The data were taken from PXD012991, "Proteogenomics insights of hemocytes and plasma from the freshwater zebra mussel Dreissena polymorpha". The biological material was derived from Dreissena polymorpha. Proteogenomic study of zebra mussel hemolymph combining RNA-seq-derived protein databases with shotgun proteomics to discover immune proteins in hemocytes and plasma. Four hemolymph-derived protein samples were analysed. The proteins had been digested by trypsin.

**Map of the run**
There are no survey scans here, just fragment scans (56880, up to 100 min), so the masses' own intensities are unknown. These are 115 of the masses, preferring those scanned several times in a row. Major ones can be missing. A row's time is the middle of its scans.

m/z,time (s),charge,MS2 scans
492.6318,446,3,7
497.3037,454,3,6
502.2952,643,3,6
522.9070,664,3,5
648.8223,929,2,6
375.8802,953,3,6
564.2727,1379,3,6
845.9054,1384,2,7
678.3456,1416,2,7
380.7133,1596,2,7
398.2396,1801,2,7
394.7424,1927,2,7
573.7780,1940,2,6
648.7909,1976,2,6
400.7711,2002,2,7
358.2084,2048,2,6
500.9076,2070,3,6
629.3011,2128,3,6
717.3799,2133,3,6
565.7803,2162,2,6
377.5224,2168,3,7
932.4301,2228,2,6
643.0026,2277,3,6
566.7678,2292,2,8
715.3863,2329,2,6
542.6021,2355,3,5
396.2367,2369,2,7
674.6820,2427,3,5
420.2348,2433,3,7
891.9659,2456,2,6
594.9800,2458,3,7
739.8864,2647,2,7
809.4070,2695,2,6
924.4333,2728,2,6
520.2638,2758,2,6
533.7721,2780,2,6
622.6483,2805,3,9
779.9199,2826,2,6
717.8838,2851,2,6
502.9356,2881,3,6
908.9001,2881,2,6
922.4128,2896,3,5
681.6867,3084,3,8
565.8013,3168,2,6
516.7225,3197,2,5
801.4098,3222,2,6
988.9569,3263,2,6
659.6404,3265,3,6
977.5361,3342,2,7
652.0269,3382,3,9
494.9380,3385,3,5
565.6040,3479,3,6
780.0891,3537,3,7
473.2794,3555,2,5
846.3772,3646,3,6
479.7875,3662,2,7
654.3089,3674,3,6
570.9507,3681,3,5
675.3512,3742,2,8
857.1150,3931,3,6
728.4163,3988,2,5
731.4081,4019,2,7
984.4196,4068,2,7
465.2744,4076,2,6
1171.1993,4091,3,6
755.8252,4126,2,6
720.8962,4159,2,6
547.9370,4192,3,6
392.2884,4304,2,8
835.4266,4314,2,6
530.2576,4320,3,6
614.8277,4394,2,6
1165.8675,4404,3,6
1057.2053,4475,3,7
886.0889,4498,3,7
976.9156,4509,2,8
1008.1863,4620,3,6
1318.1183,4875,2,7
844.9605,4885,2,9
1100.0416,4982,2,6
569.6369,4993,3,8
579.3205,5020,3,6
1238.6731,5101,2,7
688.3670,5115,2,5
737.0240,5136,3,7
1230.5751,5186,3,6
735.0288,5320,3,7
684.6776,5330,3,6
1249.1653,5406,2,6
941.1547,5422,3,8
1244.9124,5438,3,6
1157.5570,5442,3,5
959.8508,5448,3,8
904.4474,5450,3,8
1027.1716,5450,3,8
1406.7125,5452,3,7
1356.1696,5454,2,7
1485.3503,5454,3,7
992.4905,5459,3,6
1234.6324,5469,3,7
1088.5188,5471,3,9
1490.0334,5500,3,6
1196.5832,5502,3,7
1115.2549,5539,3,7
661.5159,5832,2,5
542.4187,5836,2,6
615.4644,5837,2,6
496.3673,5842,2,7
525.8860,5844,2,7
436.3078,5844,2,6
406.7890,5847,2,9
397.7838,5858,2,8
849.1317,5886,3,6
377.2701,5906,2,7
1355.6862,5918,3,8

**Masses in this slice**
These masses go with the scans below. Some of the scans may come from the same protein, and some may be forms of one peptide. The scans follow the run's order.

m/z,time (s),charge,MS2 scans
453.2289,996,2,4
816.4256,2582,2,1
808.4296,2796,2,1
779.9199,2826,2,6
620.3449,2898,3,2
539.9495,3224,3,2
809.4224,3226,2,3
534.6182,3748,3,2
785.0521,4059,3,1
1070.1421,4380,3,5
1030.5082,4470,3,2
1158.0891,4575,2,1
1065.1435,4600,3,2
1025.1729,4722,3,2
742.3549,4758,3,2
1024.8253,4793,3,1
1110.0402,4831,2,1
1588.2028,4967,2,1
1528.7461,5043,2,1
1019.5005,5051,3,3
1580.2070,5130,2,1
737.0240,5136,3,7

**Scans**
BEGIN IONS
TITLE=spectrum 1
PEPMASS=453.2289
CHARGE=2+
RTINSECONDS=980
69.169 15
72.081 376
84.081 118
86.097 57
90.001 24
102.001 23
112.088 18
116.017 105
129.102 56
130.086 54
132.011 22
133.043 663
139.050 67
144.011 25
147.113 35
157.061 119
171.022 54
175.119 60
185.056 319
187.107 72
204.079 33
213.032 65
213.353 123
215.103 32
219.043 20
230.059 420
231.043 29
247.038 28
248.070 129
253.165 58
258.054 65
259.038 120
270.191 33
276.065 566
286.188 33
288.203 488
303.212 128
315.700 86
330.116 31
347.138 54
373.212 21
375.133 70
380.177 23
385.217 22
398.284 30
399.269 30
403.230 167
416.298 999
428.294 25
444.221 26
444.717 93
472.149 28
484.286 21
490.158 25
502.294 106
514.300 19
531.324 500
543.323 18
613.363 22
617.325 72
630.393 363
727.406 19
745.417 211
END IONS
Peaks accounted for:
m/z 147.113: y1 +K
m/z 303.212: y2 +R
m/z 416.298: y3 +I
m/z 531.324: y4 +D
m/z 630.393: y5 +V
m/z 315.700: y5^2+
m/z 745.417: y6 +D
m/z 373.212: y6^2+
m/z 276.065: b2 +C[Carbamidomethyl]D
m/z 375.133: b3 +V
m/z 490.158: b4 +D
m/z 380.177: b6^2+ +IR
m/z 129.102: y1-H2O
m/z 130.086: y1-NH3
m/z 286.188: y2-NH3
m/z 398.284: y3-H2O
m/z 399.269: y3-NH3
m/z 514.300: y4-NH3
m/z 613.363: y5-NH3
m/z 727.406: y6-H2O
m/z 258.054: b2-H2O
m/z 472.149: b4-H2O
m/z 133.043: a1
m/z 248.070: a2
m/z 347.138: a3
m/z 444.221: p-H2O^2+
m/z 444.717: p-NH3^2+
m/z 187.107: DV-CO internal
m/z 215.103: DV internal
m/z 270.191: IR internal
m/z 385.217: DIR internal
m/z 484.286: VDIR internal
m/z 72.081: immonium V
m/z 84.081: immonium K-NH3
m/z 86.097: immonium L/I
m/z 112.088: immonium R-NH3
Rank 1: C[Carbamidomethyl]DVDIRK
ID confidence: secure, 99%
Source protein: Actin (DPMN_090958, A0A9D4QYS5)

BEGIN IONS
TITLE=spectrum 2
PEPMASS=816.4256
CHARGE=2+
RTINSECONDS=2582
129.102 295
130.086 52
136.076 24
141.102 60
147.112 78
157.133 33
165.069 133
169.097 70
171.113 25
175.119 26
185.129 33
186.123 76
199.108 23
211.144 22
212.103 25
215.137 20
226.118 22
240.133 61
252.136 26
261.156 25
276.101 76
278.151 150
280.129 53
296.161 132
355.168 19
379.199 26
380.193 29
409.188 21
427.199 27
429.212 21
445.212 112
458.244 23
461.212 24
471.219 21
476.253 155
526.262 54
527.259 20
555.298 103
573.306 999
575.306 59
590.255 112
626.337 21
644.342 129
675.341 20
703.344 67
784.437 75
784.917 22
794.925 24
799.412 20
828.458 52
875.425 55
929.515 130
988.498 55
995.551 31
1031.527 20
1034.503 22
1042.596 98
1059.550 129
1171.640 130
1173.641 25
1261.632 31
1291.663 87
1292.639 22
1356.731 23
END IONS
Peaks accounted for:
m/z 147.112: y1 +K
m/z 278.151: y2 +M
m/z 379.199: y3 +T
m/z 476.253: y4 +P
m/z 573.306: y5 +P
m/z 644.342: y6 +A
m/z 828.458: y8 +AL
m/z 929.515: y9 +T
m/z 1042.596: y10 +I
m/z 1171.640: y11 +E
m/z 1356.731: y12 +K[Carbamidomethyl]
m/z 276.101: b2 +M[Oxidation]Q
m/z 461.212: b3 +K[Carbamidomethyl]
m/z 590.255: b4 +E
m/z 703.344: b5 +I
m/z 875.425: b7 +TA
m/z 988.498: b8 +L
m/z 1059.550: b9 +A
m/z 129.102: y1-H2O
m/z 130.086: y1-NH3
m/z 458.244: y4-H2O
m/z 555.298: y5-H2O
m/z 626.337: y6-H2O
m/z 212.103: b2-CH4SO
m/z 526.262: b4-CH4SO
m/z 429.212: b7-H2O^2+
m/z 995.551: b9-CH4SO
m/z 141.102: AP-CO internal
m/z 157.133: AL-CO internal
m/z 169.097: AP internal
m/z 171.113: PT-CO internal
m/z 185.129: AL internal
m/z 199.108: PT internal
m/z 215.137: IT internal
m/z 296.161: PPT internal
m/z 427.199: PPTM internal
Rank 1: M[Oxidation]QK[Carbamidomethyl]EITALAPPTMK
ID confidence: probable, 90%
Source protein: Actin (DPMN_090958, A0A9D4QYS5)

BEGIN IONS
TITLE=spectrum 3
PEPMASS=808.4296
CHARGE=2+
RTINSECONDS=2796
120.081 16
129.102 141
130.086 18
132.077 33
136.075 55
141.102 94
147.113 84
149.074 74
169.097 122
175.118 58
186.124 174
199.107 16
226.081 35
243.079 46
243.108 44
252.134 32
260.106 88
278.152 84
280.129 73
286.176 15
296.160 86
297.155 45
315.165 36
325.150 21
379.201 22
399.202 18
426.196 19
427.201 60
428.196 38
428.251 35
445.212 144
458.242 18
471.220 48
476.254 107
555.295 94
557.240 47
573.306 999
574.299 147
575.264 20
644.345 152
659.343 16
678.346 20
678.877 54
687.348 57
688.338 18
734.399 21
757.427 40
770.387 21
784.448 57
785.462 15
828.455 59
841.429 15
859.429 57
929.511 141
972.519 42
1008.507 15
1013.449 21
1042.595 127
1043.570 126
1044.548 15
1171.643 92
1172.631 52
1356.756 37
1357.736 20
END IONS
Relative to scan 2, the neutral mass is about 15.99 Da lighter. The peaks in common include that scan's y3, y4, y5, y6, y9, y10, y11 and y12. Shifted by that mass: scan 2's b2 to 260.106, b5 to 687.348, b7 to 859.429, b8 to 972.519.
Peaks accounted for:
m/z 147.113: y1 +K
m/z 278.152: y2 +M
m/z 379.201: y3 +T
m/z 476.254: y4 +P
m/z 573.306: y5 +P
m/z 644.345: y6 +A
m/z 757.427: y7 +L
m/z 929.511: y9 +TA
m/z 1042.595: y10 +I
m/z 1171.643: y11 +E
m/z 1356.756: y12 +K[Carbamidomethyl]
m/z 678.877: y12^2+
m/z 260.106: b2 +MQ
m/z 687.348: b5 +K[Carbamidomethyl]EI
m/z 859.429: b7 +TA
m/z 972.519: b8 +L
m/z 129.102: y1-H2O
m/z 130.086: y1-NH3
m/z 458.242: y4-H2O
m/z 555.295: y5-H2O
m/z 734.399: y13-NH3^2+
m/z 243.079: b2-NH3
m/z 428.196: b3-NH3
m/z 557.240: b4-NH3
m/z 770.387: b6-H2O
m/z 841.429: b7-H2O
m/z 141.102: AP-CO internal
m/z 169.097: AP internal
m/z 199.107: PT internal
m/z 286.176: ITA internal
m/z 296.160: PPT internal
m/z 297.155: K[Carbamidomethyl]E-H2O internal
m/z 315.165: K[Carbamidomethyl]E internal
m/z 427.201: PPTM internal
m/z 428.251: K[Carbamidomethyl]EI internal
Rank 1: MQK[Carbamidomethyl]EITALAPPTMK
ID confidence: probable, 90%
Source protein: Actin (DPMN_090958, A0A9D4QYS5)

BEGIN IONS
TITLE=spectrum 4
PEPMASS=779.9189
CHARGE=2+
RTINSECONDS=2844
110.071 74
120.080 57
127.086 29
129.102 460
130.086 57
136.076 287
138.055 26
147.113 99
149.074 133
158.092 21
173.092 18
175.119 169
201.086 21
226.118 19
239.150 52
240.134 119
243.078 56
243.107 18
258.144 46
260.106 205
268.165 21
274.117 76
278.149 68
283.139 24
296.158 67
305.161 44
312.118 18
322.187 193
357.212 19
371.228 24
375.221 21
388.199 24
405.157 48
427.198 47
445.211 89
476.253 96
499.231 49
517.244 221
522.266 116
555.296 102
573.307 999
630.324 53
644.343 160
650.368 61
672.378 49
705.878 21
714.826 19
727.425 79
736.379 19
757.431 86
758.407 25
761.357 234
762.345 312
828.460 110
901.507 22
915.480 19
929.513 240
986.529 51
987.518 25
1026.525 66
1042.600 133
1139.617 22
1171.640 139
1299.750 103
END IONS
Against scan 3, this peptide measures about 57.02 Da lighter. The peaks in common include scan 3's y2, y4, y5, y6, y7, y9, y10 and y11. Moved by the same mass, divided by the ion's charge: scan 3's b5 to 630.324, b8 to 915.480, y12 to 1299.750, y12^2+ to 650.368.
Peaks accounted for:
m/z 147.113: y1 +K
m/z 278.149: y2 +M
m/z 476.253: y4 +PT
m/z 573.307: y5 +P
m/z 644.343: y6 +A
m/z 757.431: y7 +L
m/z 828.460: y8 +A
m/z 929.513: y9 +T
m/z 1042.600: y10 +I
m/z 1171.640: y11 +E
m/z 1299.750: y12 +K
m/z 650.368: y12^2+
m/z 260.106: b2 +MQ
m/z 388.199: b3 +K
m/z 517.244: b4 +E
m/z 630.324: b5 +I
m/z 915.480: b8 +TAL
m/z 986.529: b9 +A
m/z 129.102: y1-H2O
m/z 130.086: y1-NH3
m/z 555.296: y5-H2O
m/z 705.878: y13-NH3^2+
m/z 243.078: b2-NH3
m/z 499.231: b4-H2O
m/z 173.092: TA internal
m/z 240.134: KE-H2O internal
m/z 258.144: KE internal
m/z 296.158: PPT internal
m/z 357.212: TALA internal
m/z 371.228: KEI internal
m/z 427.198: PPTM internal
Rank 1: MQKEITALAPPTMK
ID confidence: secure, 99%
Source protein: Actin (DPMN_090958, A0A9D4QYS5)

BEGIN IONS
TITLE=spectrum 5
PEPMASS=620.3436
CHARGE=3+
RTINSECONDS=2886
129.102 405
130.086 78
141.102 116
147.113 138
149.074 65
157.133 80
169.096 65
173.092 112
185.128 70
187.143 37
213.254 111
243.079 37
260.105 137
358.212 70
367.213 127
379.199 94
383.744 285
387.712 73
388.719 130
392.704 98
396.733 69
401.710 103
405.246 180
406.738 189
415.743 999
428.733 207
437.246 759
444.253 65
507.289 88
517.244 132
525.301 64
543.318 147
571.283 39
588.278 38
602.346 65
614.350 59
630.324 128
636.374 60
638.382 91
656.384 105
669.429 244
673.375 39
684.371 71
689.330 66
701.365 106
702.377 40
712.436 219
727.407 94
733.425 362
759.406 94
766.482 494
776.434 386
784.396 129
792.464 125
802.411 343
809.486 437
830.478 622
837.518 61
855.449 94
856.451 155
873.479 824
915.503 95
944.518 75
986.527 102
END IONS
Compared with scan 4, this peptide measures about 300.19 Da heavier. Shared peaks include that scan's b2, b4, b5, b9 and y1. Moved by the same mass: scan 4's y4 to 776.434 (y6 here), y5 to 873.479 (y7 here), y6 to 944.518 (y8 here).
Peaks accounted for:
m/z 147.113: y1 +K
m/z 776.434: y6
m/z 388.719: y6^2+
m/z 873.479: y7 +P
m/z 437.246: y7^2+
m/z 944.518: y8 +A
m/z 260.105: b2 +MQ
m/z 517.244: b4 +KE
m/z 630.324: b5 +I
m/z 802.411: b7 +TA
m/z 401.710: b7^2+
m/z 915.503: b8 +L
m/z 986.527: b9 +A
m/z 129.102: y1-H2O
m/z 130.086: y1-NH3
m/z 712.436: y6-CH4SO
m/z 759.406: y6-NH3
m/z 809.486: y7-CH4SO
m/z 856.451: y7-NH3
m/z 405.246: y7-CH4SO^2+
m/z 428.733: y7-NH3^2+
m/z 727.407: y13-H2O^2+
m/z 243.079: b2-NH3
m/z 784.396: b7-H2O
m/z 392.704: b7-H2O^2+
m/z 614.350: p-H2O^3+
Rank 1: MQKEITALAPPTM[Oxidation]K[Carbamyl]IK
ID confidence: probable, 85%
Source protein: Actin (DPMN_090958, A0A9D4QYS5)

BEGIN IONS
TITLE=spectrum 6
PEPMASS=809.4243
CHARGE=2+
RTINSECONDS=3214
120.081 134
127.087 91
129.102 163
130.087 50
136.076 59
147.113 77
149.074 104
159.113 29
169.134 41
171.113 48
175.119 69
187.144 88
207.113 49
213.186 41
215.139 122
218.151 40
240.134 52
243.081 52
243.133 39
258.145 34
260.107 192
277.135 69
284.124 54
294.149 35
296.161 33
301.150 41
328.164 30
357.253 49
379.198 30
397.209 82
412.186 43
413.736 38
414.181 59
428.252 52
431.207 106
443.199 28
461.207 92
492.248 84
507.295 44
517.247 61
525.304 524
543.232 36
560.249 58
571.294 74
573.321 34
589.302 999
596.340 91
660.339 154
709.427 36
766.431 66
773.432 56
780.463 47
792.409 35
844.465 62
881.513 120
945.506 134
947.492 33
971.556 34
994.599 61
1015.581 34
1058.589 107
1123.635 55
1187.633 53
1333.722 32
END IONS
Peaks accounted for:
m/z 147.113: y1 +K
m/z 294.149: y2 +M[Oxidation]
m/z 492.248: y4 +PT
m/z 589.302: y5 +P
m/z 660.339: y6 +A
m/z 773.432: y7 +L
m/z 844.465: y8 +A
m/z 945.506: y9 +T
m/z 1058.589: y10 +I
m/z 1187.633: y11 +E
m/z 260.107: b2 +MQ
m/z 431.207: b3 +K[Carbamyl]
m/z 560.249: b4 +E
m/z 129.102: y1-H2O
m/z 130.087: y1-NH3
m/z 428.252: y4-CH4SO
m/z 525.304: y5-CH4SO
m/z 571.294: y5-H2O
m/z 596.340: y6-CH4SO
m/z 709.427: y7-CH4SO
m/z 780.463: y8-CH4SO
m/z 881.513: y9-CH4SO
m/z 994.599: y10-CH4SO
m/z 1123.635: y11-CH4SO
m/z 243.081: b2-NH3
m/z 414.181: b3-NH3
m/z 187.144: IT-CO internal
m/z 215.139: IT internal
m/z 243.133: EI internal
m/z 296.161: PPT internal
m/z 301.150: K[Carbamyl]E internal
m/z 443.199: PPTM[Oxidation] internal
Rank 1: MQK[Carbamyl]EITALAPPTM[Oxidation]K
ID confidence: probable, 90%
Source protein: Actin (DPMN_090958, A0A9D4QYS5)

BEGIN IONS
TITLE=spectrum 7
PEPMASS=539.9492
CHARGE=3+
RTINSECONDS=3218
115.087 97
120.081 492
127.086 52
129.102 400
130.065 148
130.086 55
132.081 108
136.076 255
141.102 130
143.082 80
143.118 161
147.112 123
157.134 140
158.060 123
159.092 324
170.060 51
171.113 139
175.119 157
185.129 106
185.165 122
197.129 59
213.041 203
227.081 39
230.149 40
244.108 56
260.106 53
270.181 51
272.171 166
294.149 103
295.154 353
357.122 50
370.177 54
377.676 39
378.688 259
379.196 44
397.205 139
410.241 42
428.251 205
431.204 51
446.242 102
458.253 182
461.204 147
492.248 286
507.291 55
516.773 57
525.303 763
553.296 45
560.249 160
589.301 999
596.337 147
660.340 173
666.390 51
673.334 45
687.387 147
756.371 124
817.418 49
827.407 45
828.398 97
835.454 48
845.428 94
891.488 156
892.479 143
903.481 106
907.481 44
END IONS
Same neutral mass as scan 6, in a different charge state and at about the same time. Shared peaks include scan 6's b2, b3, b4, y1, y2, y4, y5 and y6.
Peaks accounted for:
m/z 147.112: y1 +K
m/z 294.149: y2 +M[Oxidation]
m/z 492.248: y4 +PT
m/z 589.301: y5 +P
m/z 295.154: y5^2+
m/z 660.340: y6 +A
m/z 260.106: b2 +MQ
m/z 431.204: b3 +K[Carbamyl]
m/z 560.249: b4 +E
m/z 673.334: b5 +I
m/z 129.102: y1-H2O
m/z 130.086: y1-NH3
m/z 230.149: y2-CH4SO
m/z 428.251: y4-CH4SO
m/z 525.303: y5-CH4SO
m/z 596.337: y6-CH4SO
m/z 756.371: b6-H2O
m/z 378.688: b6-H2O^2+
m/z 827.407: b7-H2O
m/z 828.398: b7-NH3
Rank 1: MQK[Carbamyl]EITALAPPTM[Oxidation]K
ID confidence: probable, 85%
Competing matches: [Carbamyl]-MQKEITALAPPTM[Oxidation]K - outside chance, 5%
Localization is not certain.
Source protein: Actin (DPMN_090958, A0A9D4QYS5)

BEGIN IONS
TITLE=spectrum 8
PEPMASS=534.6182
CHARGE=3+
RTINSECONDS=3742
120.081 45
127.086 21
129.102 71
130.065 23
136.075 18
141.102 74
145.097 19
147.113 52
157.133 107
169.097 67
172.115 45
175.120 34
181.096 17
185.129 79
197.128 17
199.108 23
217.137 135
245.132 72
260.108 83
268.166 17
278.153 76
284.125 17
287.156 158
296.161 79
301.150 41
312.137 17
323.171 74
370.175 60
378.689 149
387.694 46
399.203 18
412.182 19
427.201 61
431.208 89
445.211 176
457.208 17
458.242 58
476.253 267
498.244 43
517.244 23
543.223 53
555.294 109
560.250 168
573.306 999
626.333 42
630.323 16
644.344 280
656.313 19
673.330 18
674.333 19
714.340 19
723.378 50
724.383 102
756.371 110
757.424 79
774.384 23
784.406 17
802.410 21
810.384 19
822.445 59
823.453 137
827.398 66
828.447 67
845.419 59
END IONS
Compared with scan 3, the neutral mass is about 14.01 Da lighter. Shared peaks include that scan's b2, y1, y2, y4, y5, y6 and y7. Shifted by that mass: scan 3's b5 to 673.330, b7 to 845.419.
Peaks accounted for:
m/z 147.113: y1 +K
m/z 278.153: y2 +M
m/z 476.253: y4 +PT
m/z 573.306: y5 +P
m/z 287.156: y5^2+
m/z 644.344: y6 +A
m/z 757.424: y7 +L
m/z 260.108: b2 +MQ
m/z 431.208: b3 +K[Carbamyl]
m/z 560.250: b4 +E
m/z 673.330: b5 +I
m/z 774.384: b6 +T
m/z 387.694: b6^2+
m/z 845.419: b7 +A
m/z 129.102: y1-H2O
m/z 181.096: y3-H2O^2+
m/z 458.242: y4-H2O
m/z 555.294: y5-H2O
m/z 626.333: y6-H2O
m/z 543.223: b4-NH3
m/z 656.313: b5-NH3
m/z 756.371: b6-H2O
m/z 378.689: b6-H2O^2+
m/z 141.102: AP-CO internal
m/z 157.133: AL-CO internal
m/z 169.097: AP internal
m/z 185.129: AL internal
m/z 199.108: PT internal
m/z 296.161: PPT internal
m/z 301.150: K[Carbamyl]E internal
m/z 427.201: PPTM internal
Rank 1: MQK[Carbamyl]EITALAPPTMK
ID confidence: probable, 85%
Competing matches: [Carbamyl]-MQKEITALAPPTMK - outside chance, 5%
Localization is not certain.
Source protein: Actin (DPMN_090958, A0A9D4QYS5)

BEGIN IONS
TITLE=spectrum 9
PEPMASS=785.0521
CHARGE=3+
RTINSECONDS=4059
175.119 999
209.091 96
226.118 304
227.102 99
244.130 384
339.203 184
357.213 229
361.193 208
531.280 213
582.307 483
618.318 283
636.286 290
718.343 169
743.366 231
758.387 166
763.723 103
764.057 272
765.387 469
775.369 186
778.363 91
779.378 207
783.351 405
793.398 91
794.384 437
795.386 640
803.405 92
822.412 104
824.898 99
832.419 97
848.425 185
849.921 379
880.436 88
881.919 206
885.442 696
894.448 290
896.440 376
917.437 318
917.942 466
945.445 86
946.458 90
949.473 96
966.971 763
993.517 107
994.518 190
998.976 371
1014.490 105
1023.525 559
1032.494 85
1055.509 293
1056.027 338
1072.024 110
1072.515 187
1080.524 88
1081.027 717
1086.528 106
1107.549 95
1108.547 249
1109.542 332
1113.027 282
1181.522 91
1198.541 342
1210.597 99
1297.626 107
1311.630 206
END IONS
Peaks accounted for: -
Rank 1: no peptide assigned

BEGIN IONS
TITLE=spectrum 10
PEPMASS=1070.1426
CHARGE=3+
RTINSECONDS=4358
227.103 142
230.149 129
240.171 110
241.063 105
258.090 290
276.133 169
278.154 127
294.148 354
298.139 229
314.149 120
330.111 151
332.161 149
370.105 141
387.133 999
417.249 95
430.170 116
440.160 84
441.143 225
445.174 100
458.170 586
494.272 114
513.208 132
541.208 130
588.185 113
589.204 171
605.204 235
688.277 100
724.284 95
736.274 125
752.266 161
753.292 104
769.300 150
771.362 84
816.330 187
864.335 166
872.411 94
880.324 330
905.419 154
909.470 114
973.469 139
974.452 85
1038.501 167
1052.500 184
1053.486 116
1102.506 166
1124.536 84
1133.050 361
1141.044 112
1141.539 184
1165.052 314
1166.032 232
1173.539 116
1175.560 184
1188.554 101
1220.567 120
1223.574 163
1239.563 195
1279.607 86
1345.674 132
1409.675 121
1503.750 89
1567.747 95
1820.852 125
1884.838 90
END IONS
Peaks accounted for:
m/z 294.148: y2 +M[Oxidation]K
m/z 494.272: y4 +SI
m/z 771.362: y6 +YN
m/z 872.411: y7 +T
m/z 973.469: y8 +T
m/z 1102.506: y9 +E
m/z 1239.563: y10 +H
m/z 1409.675: y12 +GI
m/z 1567.747: y14 +SA
m/z 1884.838: y17 +GME
m/z 1165.052: y21^2+
m/z 258.090: b2 +C[Carbamidomethyl]P
m/z 387.133: b3 +E
m/z 458.170: b4 +A
m/z 605.204: b5 +M[Oxidation]
m/z 752.266: b6 +F
m/z 880.324: b7 +Q
m/z 230.149: y2-CH4SO
m/z 909.470: y8-CH4SO
m/z 1038.501: y9-CH4SO
m/z 1175.560: y10-CH4SO
m/z 1345.674: y12-CH4SO
m/z 1503.750: y14-CH4SO
m/z 905.419: y16-H2O^2+
m/z 1820.852: y17-CH4SO
m/z 1133.050: y21-CH4SO^2+
m/z 1220.567: y22-NH3^2+
m/z 440.160: b4-H2O
m/z 541.208: b5-CH4SO
m/z 688.277: b6-CH4SO
m/z 816.330: b7-CH4SO
m/z 227.103: PE internal
m/z 276.133: FQ internal
m/z 298.139: PEA internal
m/z 314.149: PSF-H2O internal
m/z 332.161: PSF internal
m/z 445.174: PEAM[Oxidation] internal
Rank 1: C[Carbamidomethyl]PEAM[Oxidation]FQPSFLGMESAGIHETTYNSIM[Oxidation]K
ID confidence: favoured, 75%
Source protein: Actin (DPMN_090958, A0A9D4QYS5), if the peptide is right

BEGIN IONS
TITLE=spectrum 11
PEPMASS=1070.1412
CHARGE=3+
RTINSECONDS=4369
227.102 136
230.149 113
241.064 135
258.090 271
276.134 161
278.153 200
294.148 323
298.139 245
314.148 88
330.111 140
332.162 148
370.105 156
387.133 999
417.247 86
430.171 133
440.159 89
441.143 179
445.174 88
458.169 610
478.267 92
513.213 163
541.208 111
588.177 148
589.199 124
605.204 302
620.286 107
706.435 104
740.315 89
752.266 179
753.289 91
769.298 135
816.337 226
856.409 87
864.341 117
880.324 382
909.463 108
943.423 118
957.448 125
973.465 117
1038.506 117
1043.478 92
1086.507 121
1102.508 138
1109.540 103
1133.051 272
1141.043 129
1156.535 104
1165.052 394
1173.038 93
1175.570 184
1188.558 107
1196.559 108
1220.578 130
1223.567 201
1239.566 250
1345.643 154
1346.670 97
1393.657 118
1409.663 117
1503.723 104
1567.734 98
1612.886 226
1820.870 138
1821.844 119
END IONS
Peaks accounted for: -
Rank 1: unassigned

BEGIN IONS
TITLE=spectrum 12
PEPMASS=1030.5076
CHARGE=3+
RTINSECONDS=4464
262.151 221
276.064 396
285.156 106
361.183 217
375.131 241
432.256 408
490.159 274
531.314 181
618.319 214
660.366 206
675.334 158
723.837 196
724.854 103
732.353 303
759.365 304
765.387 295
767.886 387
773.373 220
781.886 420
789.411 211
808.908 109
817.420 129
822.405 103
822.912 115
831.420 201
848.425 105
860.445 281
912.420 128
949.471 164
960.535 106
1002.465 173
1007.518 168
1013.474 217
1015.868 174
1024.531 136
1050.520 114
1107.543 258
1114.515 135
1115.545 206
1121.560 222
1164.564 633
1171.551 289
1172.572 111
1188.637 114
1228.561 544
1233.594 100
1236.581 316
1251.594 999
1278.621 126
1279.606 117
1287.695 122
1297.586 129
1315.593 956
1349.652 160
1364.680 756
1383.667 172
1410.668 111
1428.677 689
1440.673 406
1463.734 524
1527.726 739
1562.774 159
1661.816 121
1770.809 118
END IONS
Relative to scan 1, the neutral mass is about 2184.06 Da heavier. The peaks in common include scan 1's b2, b3 and b4.
Peaks accounted for:
m/z 361.183: y3 +ADR
m/z 618.319: y6 +SGI
m/z 765.387: y7 +F
m/z 912.420: y8 +M[Oxidation]
m/z 1013.474: y9 +T
m/z 1114.515: y10 +T
m/z 1171.551: y11 +G
m/z 1228.561: y12 +G
m/z 1315.593: y13 +S
m/z 1428.677: y14 +L
m/z 1527.726: y15 +V
m/z 276.064: b2 +C[Carbamidomethyl]D
m/z 375.131: b3 +V
m/z 490.159: b4 +D
m/z 1002.465: b8
m/z 1115.545: b9 +L
m/z 1278.621: b10 +Y
m/z 1349.652: b11 +A
m/z 675.334: b11^2+
m/z 732.353: b12^2+ +N
m/z 1562.774: b13 +V
m/z 781.886: b13^2+
m/z 1661.816: b14 +V
m/z 831.420: b14^2+
m/z 1236.581: b22^2+
m/z 848.425: y8-CH4SO
m/z 949.471: y9-CH4SO
m/z 1050.520: y10-CH4SO
m/z 1107.543: y11-CH4SO
m/z 1164.564: y12-CH4SO
m/z 1251.594: y13-CH4SO
m/z 1297.586: y13-H2O
m/z 1364.680: y14-CH4SO
m/z 1410.668: y14-H2O
m/z 723.837: b12-NH3^2+
m/z 773.373: b13-NH3^2+
m/z 822.405: b14-H2O^2+
m/z 822.912: b14-NH3^2+
m/z 285.156: ANV internal
Rank 1: C[Carbamidomethyl]DVDIRKDLYANVVLSGGTTM[Oxidation]FSGIADR
ID confidence: secure, 99%
Source protein: Actin (DPMN_090958, A0A9D4QYS5)

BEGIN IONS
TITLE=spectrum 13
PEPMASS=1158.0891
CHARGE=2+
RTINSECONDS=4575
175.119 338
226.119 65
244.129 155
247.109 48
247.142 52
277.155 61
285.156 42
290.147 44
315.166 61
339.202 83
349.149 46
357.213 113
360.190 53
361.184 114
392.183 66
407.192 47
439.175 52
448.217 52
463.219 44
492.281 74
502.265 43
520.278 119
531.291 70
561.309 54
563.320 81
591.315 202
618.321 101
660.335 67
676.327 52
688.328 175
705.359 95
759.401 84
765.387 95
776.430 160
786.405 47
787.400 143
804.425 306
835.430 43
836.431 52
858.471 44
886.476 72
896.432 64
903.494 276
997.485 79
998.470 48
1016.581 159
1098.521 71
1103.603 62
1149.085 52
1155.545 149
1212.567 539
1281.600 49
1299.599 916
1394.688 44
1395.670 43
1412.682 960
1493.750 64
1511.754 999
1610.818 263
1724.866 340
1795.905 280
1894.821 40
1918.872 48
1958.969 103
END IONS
Relative to scan 12, the neutral mass is about 774.34 Da lighter. Shared peaks include that scan's y3, y6 and y7.
Peaks accounted for:
m/z 175.119: y1 +R
m/z 290.147: y2 +D
m/z 361.184: y3 +A
m/z 531.291: y5 +GI
m/z 618.321: y6 +S
m/z 765.387: y7 +F
m/z 896.432: y8 +M
m/z 997.485: y9 +T
m/z 1098.521: y10 +T
m/z 1155.545: y11 +G
m/z 1212.567: y12 +G
m/z 1299.599: y13 +S
m/z 1412.682: y14 +L
m/z 1511.754: y15 +V
m/z 1610.818: y16 +V
m/z 1724.866: y17 +N
m/z 1795.905: y18 +A
m/z 1958.969: y19 +Y
m/z 244.129: b2 +KD
m/z 357.213: b3 +L
m/z 520.278: b4 +Y
m/z 591.315: b5 +A
m/z 705.359: b6 +N
m/z 804.425: b7 +V
m/z 903.494: b8 +V
m/z 1016.581: b9 +L
m/z 1103.603: b10 +S
m/z 1281.600: y13-H2O
m/z 1394.688: y14-H2O
m/z 1395.670: y14-NH3
m/z 1493.750: y15-H2O
m/z 226.119: b2-H2O
m/z 339.202: b3-H2O
m/z 502.265: b4-H2O
m/z 688.328: b6-NH3
m/z 786.405: b7-H2O
m/z 787.400: b7-NH3
m/z 886.476: b8-NH3
m/z 492.281: a4
m/z 563.320: a5
m/z 776.430: a7
m/z 1149.085: p-H2O^2+
m/z 277.155: LY internal
m/z 285.156: ANV internal
m/z 315.166: LSGG internal
m/z 349.149: YAN internal
m/z 392.183: DLY internal
m/z 448.217: YANV internal
m/z 463.219: DLYA internal
Rank 1: KDLYANVVLSGGTTMFSGIADR
ID confidence: secure, 99%
Source protein: Actin (DPMN_090958, A0A9D4QYS5)

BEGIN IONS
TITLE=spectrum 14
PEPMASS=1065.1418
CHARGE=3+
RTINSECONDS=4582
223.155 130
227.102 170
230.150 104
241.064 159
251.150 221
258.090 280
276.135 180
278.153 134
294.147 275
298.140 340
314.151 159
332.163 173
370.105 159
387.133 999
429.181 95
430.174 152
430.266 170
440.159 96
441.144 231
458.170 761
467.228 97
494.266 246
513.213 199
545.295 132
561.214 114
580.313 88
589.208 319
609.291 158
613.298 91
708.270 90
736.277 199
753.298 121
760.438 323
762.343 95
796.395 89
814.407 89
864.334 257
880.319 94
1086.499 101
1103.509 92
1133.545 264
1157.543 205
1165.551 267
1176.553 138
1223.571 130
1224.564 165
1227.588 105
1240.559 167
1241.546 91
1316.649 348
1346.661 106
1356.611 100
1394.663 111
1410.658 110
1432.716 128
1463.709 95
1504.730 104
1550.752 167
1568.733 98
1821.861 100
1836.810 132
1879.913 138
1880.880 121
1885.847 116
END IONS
Peaks accounted for:
m/z 294.147: y2 +M[Oxidation]K
m/z 494.266: y4 +SI
m/z 609.291: y5 +N[Deamidated]
m/z 1103.509: y9
m/z 1240.559: y10 +H
m/z 1410.658: y12 +GI
m/z 1568.733: y14 +SA
m/z 1885.847: y17 +GME
m/z 1165.551: y21^2+
m/z 258.090: b2 +C[Carbamidomethyl]P
m/z 387.133: b3 +E
m/z 458.170: b4 +A
m/z 589.208: b5 +M
m/z 736.277: b6 +F
m/z 864.334: b7 +Q
m/z 230.150: y2-CH4SO
m/z 430.266: y4-CH4SO
m/z 545.295: y5-CH4SO
m/z 1176.553: y10-CH4SO
m/z 1346.661: y12-CH4SO
m/z 1463.709: y13-H2O
m/z 1504.730: y14-CH4SO
m/z 1133.545: y21-CH4SO^2+
m/z 440.159: b4-H2O
m/z 430.174: a4
m/z 561.214: a5
m/z 298.140: PEA internal
m/z 314.151: PSF-H2O internal
m/z 332.163: PSF internal
m/z 429.181: PEAM internal
Rank 1: C[Carbamidomethyl]PEAMFQPSFLGMESAGIHETTYN[Deamidated]SIM[Oxidation]K
ID confidence: secure, 98%
Source protein: Actin (DPMN_090958, A0A9D4QYS5)

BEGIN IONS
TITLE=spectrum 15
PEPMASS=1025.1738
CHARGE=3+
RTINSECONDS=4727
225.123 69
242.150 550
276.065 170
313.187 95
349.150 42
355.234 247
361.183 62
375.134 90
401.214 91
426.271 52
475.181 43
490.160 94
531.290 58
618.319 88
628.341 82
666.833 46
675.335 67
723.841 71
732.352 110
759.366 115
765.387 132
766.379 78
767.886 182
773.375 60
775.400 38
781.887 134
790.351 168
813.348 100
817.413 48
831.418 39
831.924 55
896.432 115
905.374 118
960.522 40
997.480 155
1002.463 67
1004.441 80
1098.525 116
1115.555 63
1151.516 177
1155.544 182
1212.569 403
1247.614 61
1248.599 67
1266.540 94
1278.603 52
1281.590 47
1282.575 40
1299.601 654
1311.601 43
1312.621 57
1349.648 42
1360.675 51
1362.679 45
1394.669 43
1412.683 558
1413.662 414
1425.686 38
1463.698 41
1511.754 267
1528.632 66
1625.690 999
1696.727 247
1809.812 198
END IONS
Against scan 12, this peptide measures about 16.00 Da lighter. Shared peaks include that scan's b11, b11^2+, b12^2+, b13^2+, b14^2+, y3, y6 and y7. Moved by the same mass: that scan's y8 to 896.432, y9 to 997.480, y10 to 1098.525, y11 to 1155.544, y12 to 1212.569.
Peaks accounted for:
m/z 361.183: y3 +ADR
m/z 531.290: y5 +GI
m/z 618.319: y6 +S
m/z 765.387: y7 +F
m/z 896.432: y8 +M
m/z 997.480: y9 +T
m/z 1098.525: y10 +T
m/z 1155.544: y11 +G
m/z 1212.569: y12 +G
m/z 1299.601: y13 +S
m/z 1412.683: y14 +L
m/z 1511.754: y15 +V
m/z 276.065: b2 +C[Carbamidomethyl]D
m/z 375.134: b3 +V
m/z 490.160: b4 +D
m/z 1002.463: b8
m/z 1115.555: b9 +L
m/z 1278.603: b10 +Y
m/z 1349.648: b11 +A
m/z 675.335: b11^2+
m/z 1463.698: b12 +N
m/z 732.352: b12^2+
m/z 781.887: b13^2+ +V
m/z 831.418: b14^2+ +V
m/z 1281.590: y13-H2O
m/z 1282.575: y13-NH3
m/z 1394.669: y14-H2O
m/z 723.841: b12-NH3^2+
m/z 773.375: b13-NH3^2+
m/z 242.150: GIA internal
m/z 313.187: NVV internal
m/z 349.150: YAN internal
m/z 426.271: NVVL internal
m/z 831.924: b14^2+ M+1
Rank 1: C[Carbamidomethyl]DVDIRKDLYANVVLSGGTTMFSGIADR
ID confidence: secure, 99%
Source protein: Actin (DPMN_090958, A0A9D4QYS5)

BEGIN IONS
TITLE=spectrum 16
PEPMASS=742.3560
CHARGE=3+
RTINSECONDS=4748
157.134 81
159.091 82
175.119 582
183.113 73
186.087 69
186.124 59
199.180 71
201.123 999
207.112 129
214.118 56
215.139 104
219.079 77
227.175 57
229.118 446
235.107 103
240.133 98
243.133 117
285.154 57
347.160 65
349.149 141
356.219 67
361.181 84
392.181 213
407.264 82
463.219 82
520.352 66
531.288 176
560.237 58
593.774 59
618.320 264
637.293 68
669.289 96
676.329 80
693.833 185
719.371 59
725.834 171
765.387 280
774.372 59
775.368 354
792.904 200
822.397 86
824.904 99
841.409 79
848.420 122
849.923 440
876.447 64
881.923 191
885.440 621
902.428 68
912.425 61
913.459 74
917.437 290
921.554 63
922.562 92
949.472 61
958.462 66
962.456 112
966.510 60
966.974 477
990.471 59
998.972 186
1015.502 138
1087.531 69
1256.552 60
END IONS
Peaks accounted for: -
Rank 1: unassigned

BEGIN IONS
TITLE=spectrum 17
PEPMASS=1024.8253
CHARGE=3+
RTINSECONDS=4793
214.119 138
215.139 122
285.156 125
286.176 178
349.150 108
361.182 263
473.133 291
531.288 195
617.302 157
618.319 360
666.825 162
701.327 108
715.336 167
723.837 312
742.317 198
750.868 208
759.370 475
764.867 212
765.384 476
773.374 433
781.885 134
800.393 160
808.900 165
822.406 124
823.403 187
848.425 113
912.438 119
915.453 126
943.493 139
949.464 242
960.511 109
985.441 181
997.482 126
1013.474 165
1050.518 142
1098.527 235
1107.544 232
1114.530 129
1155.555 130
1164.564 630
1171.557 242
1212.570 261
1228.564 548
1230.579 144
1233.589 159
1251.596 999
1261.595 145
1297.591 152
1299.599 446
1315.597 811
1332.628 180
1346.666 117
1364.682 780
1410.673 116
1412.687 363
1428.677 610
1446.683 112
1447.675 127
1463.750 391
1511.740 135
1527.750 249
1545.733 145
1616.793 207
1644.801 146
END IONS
Against scan 12, this peptide measures about 17.05 Da lighter. Shared peaks include scan 12's y8, y9, y10, y11, y12, y13, y14 and y15. Moved by the same mass, divided by the ion's charge: scan 12's b8 to 985.441, b10 to 1261.595, b11 to 1332.628, b11^2+ to 666.825, b12^2+ to 723.837.
Peaks accounted for:
m/z 361.182: y3 +ADR
m/z 531.288: y5 +GI
m/z 618.319: y6 +S
m/z 765.384: y7 +F
m/z 912.438: y8 +M[Oxidation]
m/z 1013.474: y9 +T
m/z 1114.530: y10 +T
m/z 1171.557: y11 +G
m/z 1228.564: y12 +G
m/z 1315.597: y13 +S
m/z 1428.677: y14 +L
m/z 1527.750: y15 +V
m/z 473.133: b4
m/z 742.317: b6 +IR
m/z 985.441: b8 +KD
m/z 1098.527: b9 +L
m/z 1261.595: b10 +Y
m/z 1332.628: b11 +A
m/z 666.825: b11^2+
m/z 1446.683: b12 +N
m/z 723.837: b12^2+
m/z 1545.733: b13 +V
m/z 773.374: b13^2+
m/z 1644.801: b14 +V
m/z 848.425: y8-CH4SO
m/z 1050.518: y10-CH4SO
m/z 1107.544: y11-CH4SO
m/z 1164.564: y12-CH4SO
m/z 1251.596: y13-CH4SO
m/z 1297.591: y13-H2O
m/z 1364.682: y14-CH4SO
m/z 1410.673: y14-H2O
m/z 1463.750: y15-CH4SO
m/z 715.336: b12-NH3^2+
m/z 764.867: b13-NH3^2+
m/z 1233.589: a10
m/z 214.119: NV internal
m/z 285.156: ANV internal
m/z 349.150: YAN internal
m/z 1447.675: b12 M+1
Rank 1: C[Pyro-carbamidomethyl]DVDIRKDLYANVVLSGGTTM[Oxidation]FSGIADR
ID confidence: favoured, 70%
Source protein: Actin (DPMN_090958, A0A9D4QYS5), if the peptide is right

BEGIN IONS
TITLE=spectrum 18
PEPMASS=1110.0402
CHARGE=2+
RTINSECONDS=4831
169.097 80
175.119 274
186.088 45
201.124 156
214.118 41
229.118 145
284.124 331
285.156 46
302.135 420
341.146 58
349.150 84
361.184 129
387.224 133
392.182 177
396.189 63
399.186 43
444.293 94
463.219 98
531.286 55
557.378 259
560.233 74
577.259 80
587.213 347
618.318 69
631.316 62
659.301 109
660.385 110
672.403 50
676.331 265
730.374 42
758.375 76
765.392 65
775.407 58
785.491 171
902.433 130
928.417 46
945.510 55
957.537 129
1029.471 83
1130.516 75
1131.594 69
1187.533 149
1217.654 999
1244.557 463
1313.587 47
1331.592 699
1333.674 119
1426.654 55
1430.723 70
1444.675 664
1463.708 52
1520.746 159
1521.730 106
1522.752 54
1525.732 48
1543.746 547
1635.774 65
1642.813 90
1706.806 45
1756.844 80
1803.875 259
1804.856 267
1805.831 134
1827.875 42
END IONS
Against scan 13, the neutral mass is about 96.10 Da lighter. The peaks in common include that scan's y1, y3, y5, y6 and y7.
Peaks accounted for:
m/z 175.119: y1 +R
m/z 361.184: y3 +AD
m/z 531.286: y5 +GI
m/z 618.318: y6 +S
m/z 765.392: y7 +F
m/z 928.417: y8 +M[Dioxidation]
m/z 1029.471: y9 +T
m/z 1130.516: y10 +T
m/z 1187.533: y11 +G
m/z 1244.557: y12 +G
m/z 1331.592: y13 +S
m/z 1444.675: y14 +L
m/z 1543.746: y15 +V
m/z 1642.813: y16 +V
m/z 1756.844: y17 +N
m/z 1827.875: y18 +A
m/z 229.118: b2 +DL
m/z 392.182: b3 +Y
m/z 463.219: b4 +A
m/z 577.259: b5 +N
m/z 676.331: b6 +V
m/z 775.407: b7 +V
m/z 1313.587: y13-H2O
m/z 1426.654: y14-H2O
m/z 1525.732: y15-H2O
m/z 560.233: b5-NH3
m/z 659.301: b6-NH3
m/z 758.375: b7-NH3
m/z 201.124: a2
m/z 186.088: AN internal
m/z 214.118: NV internal
m/z 285.156: ANV internal
m/z 349.150: YAN internal
Rank 1: DLYANVVLSGGTTM[Dioxidation]FSGIADR
ID confidence: probable, 90%
Source protein: Actin (DPMN_090958, A0A9D4QYS5)

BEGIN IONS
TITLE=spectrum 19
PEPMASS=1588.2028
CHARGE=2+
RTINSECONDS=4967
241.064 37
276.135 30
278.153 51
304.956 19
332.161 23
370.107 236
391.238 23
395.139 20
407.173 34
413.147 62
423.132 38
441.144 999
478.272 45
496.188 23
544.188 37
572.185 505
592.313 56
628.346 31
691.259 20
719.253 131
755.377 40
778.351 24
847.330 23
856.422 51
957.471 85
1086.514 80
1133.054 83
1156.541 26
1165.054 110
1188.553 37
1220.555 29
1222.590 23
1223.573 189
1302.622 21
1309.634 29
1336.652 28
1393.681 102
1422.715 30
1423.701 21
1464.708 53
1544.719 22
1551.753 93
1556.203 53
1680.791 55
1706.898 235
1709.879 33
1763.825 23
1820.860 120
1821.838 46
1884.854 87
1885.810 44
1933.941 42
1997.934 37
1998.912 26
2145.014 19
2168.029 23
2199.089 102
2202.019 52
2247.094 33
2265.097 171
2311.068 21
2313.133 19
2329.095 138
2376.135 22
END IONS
Peaks accounted for:
m/z 278.153: y2 +MK
m/z 391.238: y3 +I
m/z 478.272: y4 +S
m/z 592.313: y5 +N
m/z 755.377: y6 +Y
m/z 856.422: y7 +T
m/z 957.471: y8 +T
m/z 1086.514: y9 +E
m/z 1223.573: y10 +H
m/z 1336.652: y11 +I
m/z 1393.681: y12 +G
m/z 1464.708: y13 +A
m/z 1551.753: y14 +S
m/z 1680.791: y15 +E
m/z 1884.854: y17 +GM[Oxidation]
m/z 1997.934: y18 +L
m/z 2145.014: y19 +F
m/z 2329.095: y21 +PS
m/z 1165.054: y21^2+
m/z 1302.622: y23^2+ +FQ
m/z 241.064: b2 +C[Pyro-carbamidomethyl]P
m/z 370.107: b3 +E
m/z 441.144: b4 +A
m/z 572.185: b5 +M
m/z 719.253: b6 +F
m/z 1763.825: y16-CH4SO
m/z 1820.860: y17-CH4SO
m/z 1933.941: y18-CH4SO
m/z 2168.029: y20-CH4SO
m/z 2265.097: y21-CH4SO
m/z 2311.068: y21-H2O
m/z 1133.054: y21-CH4SO^2+
m/z 1156.541: y21-NH3^2+
m/z 1220.555: y22-NH3^2+
m/z 423.132: b4-H2O
m/z 413.147: a4
m/z 544.188: a5
m/z 691.259: a6
m/z 1556.203: p-CH4SO^2+
m/z 276.135: FQ internal
m/z 332.161: PSF internal
m/z 407.173: MFQ internal
Rank 1: C[Pyro-carbamidomethyl]PEAMFQPSFLGM[Oxidation]ESAGIHETTYNSIMK
ID confidence: favoured, 75%
Source protein: Actin (DPMN_090958, A0A9D4QYS5), if the peptide is right

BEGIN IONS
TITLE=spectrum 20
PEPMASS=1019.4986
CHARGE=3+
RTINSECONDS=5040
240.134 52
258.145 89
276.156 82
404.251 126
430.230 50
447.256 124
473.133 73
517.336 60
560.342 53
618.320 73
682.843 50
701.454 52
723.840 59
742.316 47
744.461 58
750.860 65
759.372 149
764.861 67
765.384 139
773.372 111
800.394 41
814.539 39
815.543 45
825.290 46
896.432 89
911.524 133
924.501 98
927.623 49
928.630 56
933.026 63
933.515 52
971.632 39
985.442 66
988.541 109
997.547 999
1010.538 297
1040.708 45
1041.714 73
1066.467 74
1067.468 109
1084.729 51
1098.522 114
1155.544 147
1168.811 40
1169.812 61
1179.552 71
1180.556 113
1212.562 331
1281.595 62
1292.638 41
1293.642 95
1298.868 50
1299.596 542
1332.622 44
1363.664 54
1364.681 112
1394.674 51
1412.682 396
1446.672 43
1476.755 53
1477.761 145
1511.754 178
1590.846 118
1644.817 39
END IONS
Against scan 15, this peptide measures about 17.03 Da lighter. The peaks in common include that scan's y6, y7, y8, y11, y12, y13, y14 and y15. Moved by the same mass: that scan's b4 to 473.133, b8 to 985.442, b9 to 1098.522, b11 to 1332.622, b12 to 1446.672.
Peaks accounted for:
m/z 618.320: y6
m/z 765.384: y7 +F
m/z 896.432: y8 +M
m/z 1155.544: y11 +GTT
m/z 1212.562: y12 +G
m/z 1299.596: y13 +S
m/z 1412.682: y14 +L
m/z 1511.754: y15 +V
m/z 473.133: b4
m/z 742.316: b6 +IR
m/z 985.442: b8 +KD
m/z 1098.522: b9 +L
m/z 1332.622: b11 +YA
m/z 1446.672: b12 +N
m/z 723.840: b12^2+
m/z 773.372: b13^2+ +V
m/z 1644.817: b14 +V
m/z 1281.595: y13-H2O
m/z 1394.674: y14-H2O
m/z 764.861: b13-NH3^2+
m/z 240.134: LSG-H2O internal
m/z 258.145: LSG internal
Rank 1: C[Pyro-carbamidomethyl]DVDIRKDLYANVVLSGGTTMFSGIADR
ID confidence: favoured, 70%
Source protein: Actin (DPMN_090958, A0A9D4QYS5), if the peptide is right

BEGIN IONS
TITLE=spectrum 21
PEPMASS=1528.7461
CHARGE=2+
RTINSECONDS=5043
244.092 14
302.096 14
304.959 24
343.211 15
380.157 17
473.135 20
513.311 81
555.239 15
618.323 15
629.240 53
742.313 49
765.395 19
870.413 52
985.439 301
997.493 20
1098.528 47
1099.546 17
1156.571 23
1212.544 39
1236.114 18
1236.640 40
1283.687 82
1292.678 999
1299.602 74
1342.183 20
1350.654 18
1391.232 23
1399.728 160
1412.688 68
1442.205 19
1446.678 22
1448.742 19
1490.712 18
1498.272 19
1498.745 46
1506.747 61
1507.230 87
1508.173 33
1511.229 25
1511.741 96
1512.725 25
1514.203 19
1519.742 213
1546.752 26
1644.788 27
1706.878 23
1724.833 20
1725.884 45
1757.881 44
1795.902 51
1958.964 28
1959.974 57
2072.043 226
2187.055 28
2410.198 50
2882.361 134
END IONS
Compared with scan 15, this peptide measures about 17.02 Da lighter. Recurring here: that scan's y6, y7, y9, y12, y13, y14 and y15. Moved by the same mass: scan 15's b4 to 473.135, b8 to 985.439, b9 to 1098.528, b12 to 1446.678.
Peaks accounted for:
m/z 618.323: y6
m/z 765.395: y7 +F
m/z 997.493: y9 +TM
m/z 1212.544: y12 +GGT
m/z 1299.602: y13 +S
m/z 1412.688: y14 +L
m/z 1511.741: y15 +V
m/z 1724.833: y17 +NV
m/z 1795.902: y18 +A
m/z 2072.043: y20 +LY
m/z 2187.055: y21 +D
m/z 1292.678: y24^2+ +IRK
m/z 1399.728: y26^2+ +VD
m/z 473.135: b4
m/z 742.313: b6 +IR
m/z 870.413: b7 +K
m/z 985.439: b8 +D
m/z 1098.528: b9 +L
m/z 1446.678: b12 +YAN
m/z 1644.788: b14 +VV
m/z 1757.881: b15 +L
m/z 1958.964: b18 +SGG
m/z 2882.361: b27
m/z 1706.878: y17-H2O
m/z 1283.687: y24-H2O^2+
m/z 1391.232: y26-NH3^2+
m/z 1448.742: y27-NH3^2+
m/z 1519.742: p-H2O^2+
m/z 513.311: DIRK internal
m/z 1959.974: b18 M+1
Rank 1: C[Pyro-carbamidomethyl]DVDIRKDLYANVVLSGGTTMFSGIADR
ID confidence: favoured, 75%
Source protein: Actin (DPMN_090958, A0A9D4QYS5), if the peptide is right

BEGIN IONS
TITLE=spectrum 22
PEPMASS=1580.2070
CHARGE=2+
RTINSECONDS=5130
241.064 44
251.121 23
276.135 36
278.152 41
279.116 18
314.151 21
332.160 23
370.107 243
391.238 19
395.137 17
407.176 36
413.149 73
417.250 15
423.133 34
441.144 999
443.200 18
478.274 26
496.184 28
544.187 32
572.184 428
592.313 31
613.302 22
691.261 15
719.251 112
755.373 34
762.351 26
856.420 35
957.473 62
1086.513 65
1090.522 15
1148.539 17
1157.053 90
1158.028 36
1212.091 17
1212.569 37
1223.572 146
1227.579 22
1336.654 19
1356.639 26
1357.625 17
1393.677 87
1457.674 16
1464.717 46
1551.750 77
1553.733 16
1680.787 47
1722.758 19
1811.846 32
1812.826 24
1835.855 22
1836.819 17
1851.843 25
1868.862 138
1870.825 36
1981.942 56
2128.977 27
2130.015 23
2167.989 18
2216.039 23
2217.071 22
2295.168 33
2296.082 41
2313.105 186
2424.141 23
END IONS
Peaks accounted for:
m/z 278.152: y2 +MK
m/z 391.238: y3 +I
m/z 478.274: y4 +S
m/z 592.313: y5 +N
m/z 755.373: y6 +Y
m/z 856.420: y7 +T
m/z 957.473: y8 +T
m/z 1086.513: y9 +E
m/z 1223.572: y10 +H
m/z 1336.654: y11 +I
m/z 1393.677: y12 +G
m/z 1464.717: y13 +A
m/z 1551.750: y14 +S
m/z 1680.787: y15 +E
m/z 1811.846: y16 +M
m/z 1868.862: y17 +G
m/z 1981.942: y18 +L
m/z 2216.039: y20 +SF
m/z 2313.105: y21 +P
m/z 1157.053: y21^2+
m/z 241.064: b2 +C[Pyro-carbamidomethyl]P
m/z 370.107: b3 +E
m/z 441.144: b4 +A
m/z 572.184: b5 +M
m/z 719.251: b6 +F
m/z 1851.843: y17-NH3
m/z 2296.082: y21-NH3
m/z 1148.539: y21-NH3^2+
m/z 2424.141: y22-NH3
m/z 1212.569: y22-NH3^2+
m/z 423.133: b4-H2O
m/z 413.149: a4
m/z 544.187: a5
m/z 691.261: a6
m/z 251.121: MF-CO internal
m/z 276.135: FQ internal
m/z 279.116: MF internal
m/z 314.151: PSF-H2O internal
m/z 332.160: PSF internal
m/z 407.176: MFQ internal
Rank 1: C[Pyro-carbamidomethyl]PEAMFQPSFLGMESAGIHETTYNSIMK
ID confidence: favoured, 75%
Source protein: Actin (DPMN_090958, A0A9D4QYS5), if the peptide is right

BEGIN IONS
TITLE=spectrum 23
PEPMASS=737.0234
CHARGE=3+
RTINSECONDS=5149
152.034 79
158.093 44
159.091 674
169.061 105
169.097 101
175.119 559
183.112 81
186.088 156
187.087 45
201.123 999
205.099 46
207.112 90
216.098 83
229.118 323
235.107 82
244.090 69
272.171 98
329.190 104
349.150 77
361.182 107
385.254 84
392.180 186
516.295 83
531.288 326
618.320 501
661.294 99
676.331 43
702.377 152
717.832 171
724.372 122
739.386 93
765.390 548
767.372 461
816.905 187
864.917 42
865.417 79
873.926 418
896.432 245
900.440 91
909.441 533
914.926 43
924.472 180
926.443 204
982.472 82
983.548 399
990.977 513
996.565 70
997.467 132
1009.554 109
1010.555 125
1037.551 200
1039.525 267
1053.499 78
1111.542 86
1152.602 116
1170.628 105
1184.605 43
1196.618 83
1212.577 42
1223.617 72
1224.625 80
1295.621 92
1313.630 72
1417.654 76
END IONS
Peaks accounted for: -
Rank 1: unassigned

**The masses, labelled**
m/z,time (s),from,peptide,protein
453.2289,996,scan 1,C[Carbamidomethyl]DVDIRK,Actin (A0A9D4QYS5)
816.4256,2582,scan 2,M[Oxidation]QK[Carbamidomethyl]EITALAPPTMK,Actin (A0A9D4QYS5)
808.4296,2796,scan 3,MQK[Carbamidomethyl]EITALAPPTMK,Actin (A0A9D4QYS5)
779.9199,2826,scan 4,MQKEITALAPPTMK,Actin (A0A9D4QYS5)
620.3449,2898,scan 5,MQKEITALAPPTM[Oxidation]K[Carbamyl]IK,Actin (A0A9D4QYS5)
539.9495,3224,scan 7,MQK[Carbamyl]EITALAPPTM[Oxidation]K (site uncertain),Actin (A0A9D4QYS5)
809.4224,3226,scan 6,MQK[Carbamyl]EITALAPPTM[Oxidation]K,Actin (A0A9D4QYS5)
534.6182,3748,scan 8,MQK[Carbamyl]EITALAPPTMK (site uncertain),Actin (A0A9D4QYS5)
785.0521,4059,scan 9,unknown,-
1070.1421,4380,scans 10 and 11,C[Carbamidomethyl]PEAM[Oxidation]FQPSFLGMESAGIHETTYNSIM[Oxidation]K (uncertain),"Actin (A0A9D4QYS5), if the peptide is right"
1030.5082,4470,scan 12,C[Carbamidomethyl]DVDIRKDLYANVVLSGGTTM[Oxidation]FSGIADR,Actin (A0A9D4QYS5)
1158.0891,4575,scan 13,KDLYANVVLSGGTTMFSGIADR,Actin (A0A9D4QYS5)
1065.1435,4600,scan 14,C[Carbamidomethyl]PEAMFQPSFLGMESAGIHETTYN[Deamidated]SIM[Oxidation]K,Actin (A0A9D4QYS5)
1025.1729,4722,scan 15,C[Carbamidomethyl]DVDIRKDLYANVVLSGGTTMFSGIADR,Actin (A0A9D4QYS5)
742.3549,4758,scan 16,unknown,-
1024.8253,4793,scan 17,C[Pyro-carbamidomethyl]DVDIRKDLYANVVLSGGTTM[Oxidation]FSGIADR (uncertain),"Actin (A0A9D4QYS5), if the peptide is right"
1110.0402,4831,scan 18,DLYANVVLSGGTTM[Dioxidation]FSGIADR,Actin (A0A9D4QYS5)
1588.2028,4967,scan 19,C[Pyro-carbamidomethyl]PEAMFQPSFLGM[Oxidation]ESAGIHETTYNSIMK (uncertain),"Actin (A0A9D4QYS5), if the peptide is right"
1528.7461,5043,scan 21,C[Pyro-carbamidomethyl]DVDIRKDLYANVVLSGGTTMFSGIADR (uncertain),"Actin (A0A9D4QYS5), if the peptide is right"
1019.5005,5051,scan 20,C[Pyro-carbamidomethyl]DVDIRKDLYANVVLSGGTTMFSGIADR (uncertain),"Actin (A0A9D4QYS5), if the peptide is right"
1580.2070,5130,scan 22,C[Pyro-carbamidomethyl]PEAMFQPSFLGMESAGIHETTYNSIMK (uncertain),"Actin (A0A9D4QYS5), if the peptide is right"
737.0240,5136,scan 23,unknown,-

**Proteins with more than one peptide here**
- Scans 1, 2, 3, 4, 5, 6, 7, 8, 12, 13, 14, 15 and 18: 7 peptides of Actin (DPMN_090958, A0A9D4QYS5). These scans cover residues 258-329 of its 376 residues. Scans 10, 17, 19, 20, 21 and 22 may belong here too.